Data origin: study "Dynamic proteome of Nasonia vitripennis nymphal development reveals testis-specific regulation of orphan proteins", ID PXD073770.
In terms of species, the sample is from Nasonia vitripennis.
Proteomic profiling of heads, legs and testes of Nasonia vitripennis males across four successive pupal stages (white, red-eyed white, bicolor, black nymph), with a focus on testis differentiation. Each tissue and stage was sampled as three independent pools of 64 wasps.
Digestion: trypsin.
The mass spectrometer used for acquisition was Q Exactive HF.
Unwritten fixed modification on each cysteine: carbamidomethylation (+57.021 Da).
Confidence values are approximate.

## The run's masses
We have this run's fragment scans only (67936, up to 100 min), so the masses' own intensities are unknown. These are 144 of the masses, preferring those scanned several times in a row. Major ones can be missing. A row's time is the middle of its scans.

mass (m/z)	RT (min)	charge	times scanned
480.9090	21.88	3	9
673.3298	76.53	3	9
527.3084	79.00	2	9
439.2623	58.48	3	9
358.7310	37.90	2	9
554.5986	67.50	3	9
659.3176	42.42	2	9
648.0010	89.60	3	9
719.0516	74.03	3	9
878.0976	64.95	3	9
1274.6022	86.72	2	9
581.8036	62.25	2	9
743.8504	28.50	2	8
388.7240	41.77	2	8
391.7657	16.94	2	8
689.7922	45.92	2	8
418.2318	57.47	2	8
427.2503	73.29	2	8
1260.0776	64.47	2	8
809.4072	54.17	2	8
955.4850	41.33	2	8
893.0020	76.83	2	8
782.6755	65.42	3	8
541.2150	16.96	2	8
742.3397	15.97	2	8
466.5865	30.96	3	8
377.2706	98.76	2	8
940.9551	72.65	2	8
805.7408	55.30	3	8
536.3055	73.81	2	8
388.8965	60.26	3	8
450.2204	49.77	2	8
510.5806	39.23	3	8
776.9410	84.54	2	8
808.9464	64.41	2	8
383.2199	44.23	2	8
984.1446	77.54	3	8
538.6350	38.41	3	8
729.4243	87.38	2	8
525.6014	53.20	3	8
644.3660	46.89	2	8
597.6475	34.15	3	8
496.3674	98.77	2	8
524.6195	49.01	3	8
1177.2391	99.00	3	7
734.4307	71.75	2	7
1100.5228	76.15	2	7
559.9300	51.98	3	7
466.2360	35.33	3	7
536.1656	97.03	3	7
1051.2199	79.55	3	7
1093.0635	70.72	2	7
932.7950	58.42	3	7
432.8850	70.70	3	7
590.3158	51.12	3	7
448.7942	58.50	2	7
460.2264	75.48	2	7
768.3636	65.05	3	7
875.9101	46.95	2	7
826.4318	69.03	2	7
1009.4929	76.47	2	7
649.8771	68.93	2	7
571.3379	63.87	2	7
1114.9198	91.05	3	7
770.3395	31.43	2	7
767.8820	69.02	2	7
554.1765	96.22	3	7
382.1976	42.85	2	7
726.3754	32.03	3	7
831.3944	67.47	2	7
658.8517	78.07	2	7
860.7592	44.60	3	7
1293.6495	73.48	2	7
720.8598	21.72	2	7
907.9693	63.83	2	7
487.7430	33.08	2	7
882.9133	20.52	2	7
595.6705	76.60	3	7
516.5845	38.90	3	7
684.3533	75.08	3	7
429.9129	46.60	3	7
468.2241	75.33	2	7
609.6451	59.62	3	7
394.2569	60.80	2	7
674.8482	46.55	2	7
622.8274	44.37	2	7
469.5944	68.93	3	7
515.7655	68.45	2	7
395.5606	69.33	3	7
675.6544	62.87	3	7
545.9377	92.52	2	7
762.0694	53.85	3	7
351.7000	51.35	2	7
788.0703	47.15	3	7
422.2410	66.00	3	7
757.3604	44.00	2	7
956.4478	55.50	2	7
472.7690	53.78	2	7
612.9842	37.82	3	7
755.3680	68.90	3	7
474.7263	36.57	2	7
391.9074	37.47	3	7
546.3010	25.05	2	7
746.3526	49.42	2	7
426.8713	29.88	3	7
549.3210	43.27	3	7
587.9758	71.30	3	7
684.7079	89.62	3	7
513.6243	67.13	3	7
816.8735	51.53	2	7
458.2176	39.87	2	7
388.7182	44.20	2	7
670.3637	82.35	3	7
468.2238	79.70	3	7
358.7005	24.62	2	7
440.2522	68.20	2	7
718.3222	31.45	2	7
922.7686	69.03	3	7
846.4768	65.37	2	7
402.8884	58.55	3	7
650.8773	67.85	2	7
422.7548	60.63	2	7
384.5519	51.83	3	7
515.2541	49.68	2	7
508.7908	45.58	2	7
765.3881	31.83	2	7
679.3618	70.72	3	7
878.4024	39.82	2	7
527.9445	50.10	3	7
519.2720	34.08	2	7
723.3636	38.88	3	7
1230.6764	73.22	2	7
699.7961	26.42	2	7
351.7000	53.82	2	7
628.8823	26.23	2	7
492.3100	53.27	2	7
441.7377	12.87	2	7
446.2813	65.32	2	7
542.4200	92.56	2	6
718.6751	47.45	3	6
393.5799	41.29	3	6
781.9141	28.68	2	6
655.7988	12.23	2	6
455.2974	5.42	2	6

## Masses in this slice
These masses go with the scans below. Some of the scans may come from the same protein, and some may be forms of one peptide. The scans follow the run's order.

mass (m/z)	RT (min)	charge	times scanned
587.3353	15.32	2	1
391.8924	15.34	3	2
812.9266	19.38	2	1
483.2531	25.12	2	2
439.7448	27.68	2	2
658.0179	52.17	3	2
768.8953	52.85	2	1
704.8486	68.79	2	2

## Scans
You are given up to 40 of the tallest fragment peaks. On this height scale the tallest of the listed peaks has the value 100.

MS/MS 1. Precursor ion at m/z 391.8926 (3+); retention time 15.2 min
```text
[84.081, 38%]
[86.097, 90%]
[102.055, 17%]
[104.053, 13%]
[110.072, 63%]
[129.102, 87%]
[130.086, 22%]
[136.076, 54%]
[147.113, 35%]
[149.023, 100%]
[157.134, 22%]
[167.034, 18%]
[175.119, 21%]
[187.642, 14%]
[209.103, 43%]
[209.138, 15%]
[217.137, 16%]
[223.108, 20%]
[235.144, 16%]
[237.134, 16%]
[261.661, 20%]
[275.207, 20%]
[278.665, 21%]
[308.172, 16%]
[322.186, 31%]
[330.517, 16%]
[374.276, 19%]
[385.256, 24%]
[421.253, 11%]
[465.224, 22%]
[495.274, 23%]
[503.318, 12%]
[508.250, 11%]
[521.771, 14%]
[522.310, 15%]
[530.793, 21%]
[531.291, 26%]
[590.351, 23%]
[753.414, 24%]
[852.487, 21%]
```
Rank 1: LAHVYSEVKK, very strong
Ions assigned: [(147.113, "y1"), (275.207, "y2"), (374.276, "y3"), (187.642, "y3(2+)"), (503.318, "y4"), (590.351, "y5"), (753.414, "y6"), (852.487, "y7"), (495.274, "y8(2+)"), (330.517, "y8(3+)"), (530.793, "y9(2+)"), (322.186, "b3"), (421.253, "b4"), (129.102, "y1-H2O"), (130.086, "y1-NH3"), (157.134, "a2"), (209.103, "int. AH"), (209.138, "int. HV-CO"), (237.134, "int. HV"), (308.172, "int. AHV"), (84.081, "immonium K-NH3"), (86.097, "immonium L/I"), (102.055, "immonium E"), (110.072, "immonium H"), (136.076, "immonium Y"), (531.291, "y9(2+)+i")]

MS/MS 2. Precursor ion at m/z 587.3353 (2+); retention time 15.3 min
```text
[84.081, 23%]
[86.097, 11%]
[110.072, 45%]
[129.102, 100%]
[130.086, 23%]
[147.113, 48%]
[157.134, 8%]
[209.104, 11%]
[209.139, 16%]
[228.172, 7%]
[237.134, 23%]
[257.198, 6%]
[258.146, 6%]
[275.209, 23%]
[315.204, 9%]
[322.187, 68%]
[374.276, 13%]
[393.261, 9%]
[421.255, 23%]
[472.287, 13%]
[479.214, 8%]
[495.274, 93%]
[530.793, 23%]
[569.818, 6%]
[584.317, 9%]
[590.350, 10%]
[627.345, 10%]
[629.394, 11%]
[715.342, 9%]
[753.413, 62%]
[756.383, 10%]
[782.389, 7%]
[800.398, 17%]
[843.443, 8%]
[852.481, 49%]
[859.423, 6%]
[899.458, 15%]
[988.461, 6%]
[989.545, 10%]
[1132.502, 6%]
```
The same neutral mass as scan 1, at another charge and at about the same time. Shared peaks include scan 1's y1, y2, y3, y5, y6, y7, y8(2+) and y9(2+).
Rank 1: LAHVYSEVKK, very strong
Ions assigned: [(147.113, "y1"), (275.209, "y2"), (374.276, "y3"), (590.350, "y5"), (753.413, "y6"), (852.481, "y7"), (989.545, "y8"), (495.274, "y8(2+)"), (530.793, "y9(2+)"), (322.187, "b3"), (421.255, "b4"), (584.317, "b5"), (800.398, "b7"), (899.458, "b8"), (129.102, "y1-H2O"), (130.086, "y1-NH3"), (257.198, "y2-H2O"), (782.389, "b7-H2O"), (157.134, "a2"), (393.261, "a4"), (209.104, "int. AH"), (209.139, "int. HV-CO"), (228.172, "int. VK"), (237.134, "int. HV"), (479.214, "int. VYSE"), (84.081, "immonium K-NH3"), (86.097, "immonium L/I"), (110.072, "immonium H")]

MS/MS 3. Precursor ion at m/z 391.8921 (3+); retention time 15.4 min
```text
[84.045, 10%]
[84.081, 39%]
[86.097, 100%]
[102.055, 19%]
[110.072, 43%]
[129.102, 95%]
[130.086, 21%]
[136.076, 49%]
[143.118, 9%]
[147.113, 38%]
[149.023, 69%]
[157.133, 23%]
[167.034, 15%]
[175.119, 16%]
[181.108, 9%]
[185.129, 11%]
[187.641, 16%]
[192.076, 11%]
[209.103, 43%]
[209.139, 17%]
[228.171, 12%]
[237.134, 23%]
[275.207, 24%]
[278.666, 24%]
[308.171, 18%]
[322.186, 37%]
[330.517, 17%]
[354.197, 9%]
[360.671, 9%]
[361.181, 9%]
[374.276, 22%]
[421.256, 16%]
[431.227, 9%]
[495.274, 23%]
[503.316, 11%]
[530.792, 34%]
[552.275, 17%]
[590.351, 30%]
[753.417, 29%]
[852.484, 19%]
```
Same precursor as scan 1 and at about the same time. Shared peaks include scan 1's y3(2+), y4, y5, y6, y7, y8(2+), y8(3+) and y9(2+).
Rank 1: LAHVYSEVKK, very strong
Ions assigned: [(147.113, "y1"), (275.207, "y2"), (374.276, "y3"), (187.641, "y3(2+)"), (503.316, "y4"), (590.351, "y5"), (753.417, "y6"), (852.484, "y7"), (495.274, "y8(2+)"), (330.517, "y8(3+)"), (530.792, "y9(2+)"), (354.197, "y9(3+)"), (185.129, "b2"), (322.186, "b3"), (421.256, "b4"), (129.102, "y1-H2O"), (130.086, "y1-NH3"), (157.133, "a2"), (181.108, "int. AH-CO"), (209.103, "int. AH"), (209.139, "int. HV-CO"), (228.171, "int. VK"), (237.134, "int. HV"), (308.171, "int. AHV"), (84.045, "immonium E-H2O"), (84.081, "immonium K-NH3"), (86.097, "immonium L/I"), (102.055, "immonium E"), (110.072, "immonium H"), (136.076, "immonium Y")]

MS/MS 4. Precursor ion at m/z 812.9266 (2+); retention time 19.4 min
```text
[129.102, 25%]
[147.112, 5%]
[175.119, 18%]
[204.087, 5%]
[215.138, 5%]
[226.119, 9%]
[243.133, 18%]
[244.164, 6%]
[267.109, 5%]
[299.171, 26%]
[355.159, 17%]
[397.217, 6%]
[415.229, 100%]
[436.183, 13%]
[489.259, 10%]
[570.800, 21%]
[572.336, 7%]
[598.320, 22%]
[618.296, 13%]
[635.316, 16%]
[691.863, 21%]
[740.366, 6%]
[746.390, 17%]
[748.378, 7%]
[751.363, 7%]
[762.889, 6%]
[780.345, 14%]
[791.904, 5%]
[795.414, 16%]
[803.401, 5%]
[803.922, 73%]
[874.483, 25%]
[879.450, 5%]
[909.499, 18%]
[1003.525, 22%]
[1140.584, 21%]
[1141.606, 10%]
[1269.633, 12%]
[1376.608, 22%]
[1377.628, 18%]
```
Rank 1: ELIEHEKKEQWR, very strong
Ions assigned: [(175.119, "y1"), (489.259, "y3"), (618.296, "y4"), (746.390, "y5"), (874.483, "y6"), (1003.525, "y7"), (1140.584, "y8"), (570.800, "y8(2+)"), (1269.633, "y9"), (635.316, "y9(2+)"), (691.863, "y10(2+)"), (243.133, "b2"), (751.363, "b6"), (879.450, "b7"), (215.138, "a2"), (803.922, "precursor-H2O(2+)"), (267.109, "int. EH")]

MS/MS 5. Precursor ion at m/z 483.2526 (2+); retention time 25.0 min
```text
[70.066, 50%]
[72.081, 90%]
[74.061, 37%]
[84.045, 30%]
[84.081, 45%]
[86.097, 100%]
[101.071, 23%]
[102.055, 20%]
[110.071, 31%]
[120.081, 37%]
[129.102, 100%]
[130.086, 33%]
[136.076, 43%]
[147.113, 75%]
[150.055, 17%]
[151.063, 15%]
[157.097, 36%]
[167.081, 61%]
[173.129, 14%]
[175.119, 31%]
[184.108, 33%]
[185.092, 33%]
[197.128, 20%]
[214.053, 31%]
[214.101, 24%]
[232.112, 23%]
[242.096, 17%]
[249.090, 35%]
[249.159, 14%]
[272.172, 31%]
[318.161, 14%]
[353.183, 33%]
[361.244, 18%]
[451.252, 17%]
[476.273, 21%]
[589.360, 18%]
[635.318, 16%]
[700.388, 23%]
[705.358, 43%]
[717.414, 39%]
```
Rank 1: TM[Oxidation]QIDTLK, very strong
Ions assigned: [(147.113, "y1"), (361.244, "y3"), (476.273, "y4"), (589.360, "y5"), (717.414, "y6"), (249.090, "b2"), (129.102, "y1-H2O"), (130.086, "y1-NH3"), (700.388, "y6-NH3"), (185.092, "b2-CH4SO"), (74.061, "a1"), (451.252, "precursor-CH4SO(2+)"), (84.045, "immonium Q-NH3"), (84.081, "immonium K-NH3"), (86.097, "immonium L/I"), (101.071, "immonium Q")]

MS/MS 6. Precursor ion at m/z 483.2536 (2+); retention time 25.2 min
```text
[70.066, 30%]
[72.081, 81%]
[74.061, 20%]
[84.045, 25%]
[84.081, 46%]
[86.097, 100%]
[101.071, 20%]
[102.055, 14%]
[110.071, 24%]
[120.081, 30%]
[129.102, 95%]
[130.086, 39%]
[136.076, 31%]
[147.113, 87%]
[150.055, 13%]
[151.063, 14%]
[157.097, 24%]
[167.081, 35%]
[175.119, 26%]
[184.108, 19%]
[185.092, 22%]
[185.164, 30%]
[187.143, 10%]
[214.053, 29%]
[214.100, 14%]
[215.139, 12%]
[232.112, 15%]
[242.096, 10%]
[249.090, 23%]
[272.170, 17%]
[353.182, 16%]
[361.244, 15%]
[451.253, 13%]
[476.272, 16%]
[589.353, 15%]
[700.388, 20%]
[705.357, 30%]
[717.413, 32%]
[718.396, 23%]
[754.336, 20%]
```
The same precursor as scan 5 and at about the same time. Shared peaks include scan 5's b2, y1, y3, y4, y5 and y6.
Rank 1: TM[Oxidation]QIDTLK, very strong
Ions assigned: [(147.113, "y1"), (361.244, "y3"), (476.272, "y4"), (589.353, "y5"), (717.413, "y6"), (249.090, "b2"), (129.102, "y1-H2O"), (130.086, "y1-NH3"), (700.388, "y6-NH3"), (185.092, "b2-CH4SO"), (74.061, "a1"), (451.253, "precursor-CH4SO(2+)"), (84.045, "immonium Q-NH3"), (84.081, "immonium K-NH3"), (86.097, "immonium L/I"), (101.071, "immonium Q")]

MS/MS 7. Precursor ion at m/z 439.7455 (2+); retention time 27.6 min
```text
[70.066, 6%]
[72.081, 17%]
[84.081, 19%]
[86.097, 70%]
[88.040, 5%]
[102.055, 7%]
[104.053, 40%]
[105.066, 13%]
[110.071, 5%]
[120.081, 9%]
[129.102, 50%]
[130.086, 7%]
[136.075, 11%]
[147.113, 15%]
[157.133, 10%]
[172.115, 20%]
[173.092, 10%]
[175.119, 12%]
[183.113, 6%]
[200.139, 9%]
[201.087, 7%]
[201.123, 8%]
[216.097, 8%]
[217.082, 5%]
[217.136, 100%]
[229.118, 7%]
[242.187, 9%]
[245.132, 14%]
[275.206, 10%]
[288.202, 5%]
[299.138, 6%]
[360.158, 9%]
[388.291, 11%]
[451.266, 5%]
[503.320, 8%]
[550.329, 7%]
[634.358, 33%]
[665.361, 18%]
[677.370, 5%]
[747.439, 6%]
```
Rank 1: MIMDIKK, very strong
Ions assigned: [(147.113, "y1"), (275.206, "y2"), (388.291, "y3"), (503.320, "y4"), (634.358, "y5"), (747.439, "y6"), (245.132, "b2"), (129.102, "y1-H2O"), (130.086, "y1-NH3"), (217.136, "a2"), (201.123, "int. DI-CO"), (229.118, "int. DI"), (242.187, "int. IK"), (360.158, "int. IMD"), (84.081, "immonium K-NH3"), (86.097, "immonium L/I"), (88.040, "immonium D"), (104.053, "immonium M")]

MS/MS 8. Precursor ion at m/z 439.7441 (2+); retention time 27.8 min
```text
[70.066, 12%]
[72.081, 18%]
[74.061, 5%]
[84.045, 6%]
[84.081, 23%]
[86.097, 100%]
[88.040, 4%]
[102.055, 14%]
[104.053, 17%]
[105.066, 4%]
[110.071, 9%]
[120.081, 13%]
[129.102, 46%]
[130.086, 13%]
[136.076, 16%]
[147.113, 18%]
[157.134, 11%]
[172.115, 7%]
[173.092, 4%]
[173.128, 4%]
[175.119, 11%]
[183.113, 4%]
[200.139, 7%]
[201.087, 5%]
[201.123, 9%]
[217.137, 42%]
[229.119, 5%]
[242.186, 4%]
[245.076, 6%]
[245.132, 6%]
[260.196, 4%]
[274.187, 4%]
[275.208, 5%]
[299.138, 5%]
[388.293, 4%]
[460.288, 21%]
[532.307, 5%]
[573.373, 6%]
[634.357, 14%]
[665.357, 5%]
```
Same precursor as scan 7 and at about the same time. Recurring here: that scan's b2, y1, y2, y3 and y5.
Rank 1: MIMDIKK, very strong
Ions assigned: [(147.113, "y1"), (275.208, "y2"), (388.293, "y3"), (634.357, "y5"), (245.132, "b2"), (129.102, "y1-H2O"), (130.086, "y1-NH3"), (217.137, "a2"), (201.123, "int. DI-CO"), (229.119, "int. DI"), (242.186, "int. IK"), (84.081, "immonium K-NH3"), (86.097, "immonium L/I"), (88.040, "immonium D"), (104.053, "immonium M")]

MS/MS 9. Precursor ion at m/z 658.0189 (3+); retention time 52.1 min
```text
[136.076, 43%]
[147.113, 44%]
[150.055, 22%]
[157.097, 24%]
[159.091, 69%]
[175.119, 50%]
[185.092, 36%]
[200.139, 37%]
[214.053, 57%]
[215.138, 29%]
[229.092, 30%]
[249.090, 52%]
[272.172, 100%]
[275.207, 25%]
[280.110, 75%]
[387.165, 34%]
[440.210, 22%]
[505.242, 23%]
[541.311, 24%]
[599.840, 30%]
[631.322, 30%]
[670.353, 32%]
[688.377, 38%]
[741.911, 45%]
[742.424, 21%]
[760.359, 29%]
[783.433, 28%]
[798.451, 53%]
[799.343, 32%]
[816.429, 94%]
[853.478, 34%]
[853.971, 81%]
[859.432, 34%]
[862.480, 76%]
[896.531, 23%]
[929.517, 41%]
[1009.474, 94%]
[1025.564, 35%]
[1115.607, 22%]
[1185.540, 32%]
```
Rank 1: TM[Oxidation]QIDTLKELIEHEKK, very strong
Ions assigned: [(147.113, "y1"), (275.207, "y2"), (541.311, "y4"), (670.353, "y5"), (783.433, "y6"), (1025.564, "y8"), (741.911, "y12(2+)"), (798.451, "y13(2+)"), (862.480, "y14(2+)"), (249.090, "b2"), (853.478, "y14-H2O(2+)"), (853.971, "y14-NH3(2+)"), (185.092, "b2-CH4SO")]

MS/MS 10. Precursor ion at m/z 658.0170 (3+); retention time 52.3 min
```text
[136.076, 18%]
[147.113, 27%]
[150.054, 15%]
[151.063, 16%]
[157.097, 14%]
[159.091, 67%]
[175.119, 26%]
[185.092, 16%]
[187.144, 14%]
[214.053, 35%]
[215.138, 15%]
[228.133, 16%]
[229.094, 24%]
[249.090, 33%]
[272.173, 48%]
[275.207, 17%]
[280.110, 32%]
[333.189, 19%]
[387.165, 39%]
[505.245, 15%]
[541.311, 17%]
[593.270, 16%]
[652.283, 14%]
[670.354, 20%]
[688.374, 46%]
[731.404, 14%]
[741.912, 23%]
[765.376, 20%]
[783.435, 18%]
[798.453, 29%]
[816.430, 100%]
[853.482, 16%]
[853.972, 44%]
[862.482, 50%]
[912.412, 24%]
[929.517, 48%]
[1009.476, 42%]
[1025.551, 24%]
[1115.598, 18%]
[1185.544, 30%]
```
The same precursor as scan 9 and at about the same time. Shared peaks include that scan's y1, y2, y4, y5, y6, y12(2+), y13(2+) and y14(2+).
Rank 1: TM[Oxidation]QIDTLKELIEHEKK, very strong
Ions assigned: [(147.113, "y1"), (275.207, "y2"), (541.311, "y4"), (670.354, "y5"), (783.435, "y6"), (741.912, "y12(2+)"), (798.453, "y13(2+)"), (862.482, "y14(2+)"), (249.090, "b2"), (853.482, "y14-H2O(2+)"), (853.972, "y14-NH3(2+)"), (185.092, "b2-CH4SO")]

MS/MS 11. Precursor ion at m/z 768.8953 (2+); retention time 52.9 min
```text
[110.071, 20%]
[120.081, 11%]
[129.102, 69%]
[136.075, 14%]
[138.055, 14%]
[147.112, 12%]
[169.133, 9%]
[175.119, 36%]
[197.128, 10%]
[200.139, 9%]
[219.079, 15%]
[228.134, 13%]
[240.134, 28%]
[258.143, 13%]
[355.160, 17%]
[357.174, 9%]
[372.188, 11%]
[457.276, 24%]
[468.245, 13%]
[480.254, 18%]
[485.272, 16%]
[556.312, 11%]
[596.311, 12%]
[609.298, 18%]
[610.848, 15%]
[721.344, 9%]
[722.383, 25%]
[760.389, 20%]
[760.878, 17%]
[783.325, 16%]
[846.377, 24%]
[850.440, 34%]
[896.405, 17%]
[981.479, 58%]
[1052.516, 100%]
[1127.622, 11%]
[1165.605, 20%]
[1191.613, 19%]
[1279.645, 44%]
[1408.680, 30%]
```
Rank 1: KENIAMQLEAAYR, very strong
Ions assigned: [(175.119, "y1"), (480.254, "y4"), (609.298, "y5"), (722.383, "y6"), (850.440, "y7"), (981.479, "y8"), (1052.516, "y9"), (1165.605, "y10"), (1279.645, "y11"), (1408.680, "y12"), (258.143, "b2"), (372.188, "b3"), (485.272, "b4"), (556.312, "b5"), (240.134, "b2-H2O"), (355.160, "b3-NH3"), (468.245, "b4-NH3"), (457.276, "a4"), (200.139, "int. NI-CO"), (228.134, "int. NI"), (357.174, "int. ENI"), (136.075, "immonium Y")]

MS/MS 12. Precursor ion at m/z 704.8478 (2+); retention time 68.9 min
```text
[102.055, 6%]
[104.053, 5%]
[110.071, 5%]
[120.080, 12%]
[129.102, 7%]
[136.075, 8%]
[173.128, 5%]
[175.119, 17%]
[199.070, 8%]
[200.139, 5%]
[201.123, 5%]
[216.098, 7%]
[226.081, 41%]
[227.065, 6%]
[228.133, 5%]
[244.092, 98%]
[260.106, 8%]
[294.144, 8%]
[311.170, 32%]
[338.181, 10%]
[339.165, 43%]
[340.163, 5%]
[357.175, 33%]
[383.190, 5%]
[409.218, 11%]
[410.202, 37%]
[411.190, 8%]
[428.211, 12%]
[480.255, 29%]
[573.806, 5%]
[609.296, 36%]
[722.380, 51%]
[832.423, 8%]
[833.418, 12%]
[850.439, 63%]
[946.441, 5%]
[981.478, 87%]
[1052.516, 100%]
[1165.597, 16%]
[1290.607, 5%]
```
Relative to scan 11, the neutral mass is about 128.10 Da lighter. Recurring here: that scan's y1, y4, y5, y6, y7, y8, y9 and y10. Shifted by that mass: scan 11's b3 to 244.092 (b2 here), b4 to 357.175 (b3 here), b5 to 428.211 (b4 here).
Rank 1: ENIAMQLEAAYR, very strong
Ions assigned: [(175.119, "y1"), (338.181, "y2"), (409.218, "y3"), (480.255, "y4"), (609.296, "y5"), (722.380, "y6"), (850.439, "y7"), (981.478, "y8"), (1052.516, "y9"), (1165.597, "y10"), (244.092, "b2"), (357.175, "b3"), (428.211, "b4"), (832.423, "y7-H2O"), (833.418, "y7-NH3"), (226.081, "b2-H2O"), (227.065, "b2-NH3"), (339.165, "b3-H2O"), (410.202, "b4-H2O"), (411.190, "b4-NH3"), (102.055, "a1"), (216.098, "a2"), (200.139, "int. NI-CO"), (228.133, "int. NI"), (260.106, "int. MQ"), (104.053, "immonium M"), (136.075, "immonium Y")]

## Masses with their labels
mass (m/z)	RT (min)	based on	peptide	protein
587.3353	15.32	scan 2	LAHVYSEVKK	ATP synthase subunit b (A0A7M6UW33)
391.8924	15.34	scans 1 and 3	LAHVYSEVKK	ATP synthase subunit b (A0A7M6UW33)
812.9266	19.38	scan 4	ELIEHEKKEQWR	ATP synthase subunit b (A0A7M6UW33)
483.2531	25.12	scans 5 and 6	TM[Oxidation]QIDTLK	ATP synthase subunit b (A0A7M6UW33)
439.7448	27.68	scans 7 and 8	MIMDIKK	ATP synthase subunit b (A0A7M6UW33)
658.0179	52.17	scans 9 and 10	TM[Oxidation]QIDTLKELIEHEKK	ATP synthase subunit b (A0A7M6UW33)
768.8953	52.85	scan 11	KENIAMQLEAAYR	ATP synthase subunit b (A0A7M6UW33)
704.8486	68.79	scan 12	ENIAMQLEAAYR	ATP synthase subunit b (A0A7M6UW33)

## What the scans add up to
- Scans 1, 2, 3, 4, 5, 6, 7, 8, 9, 10, 11 and 12: 7 peptides of ATP synthase subunit b (100124008, A0A7M6UW33). These scans cover residues 129-148, 154-172 and 175-184 of its 238 residues.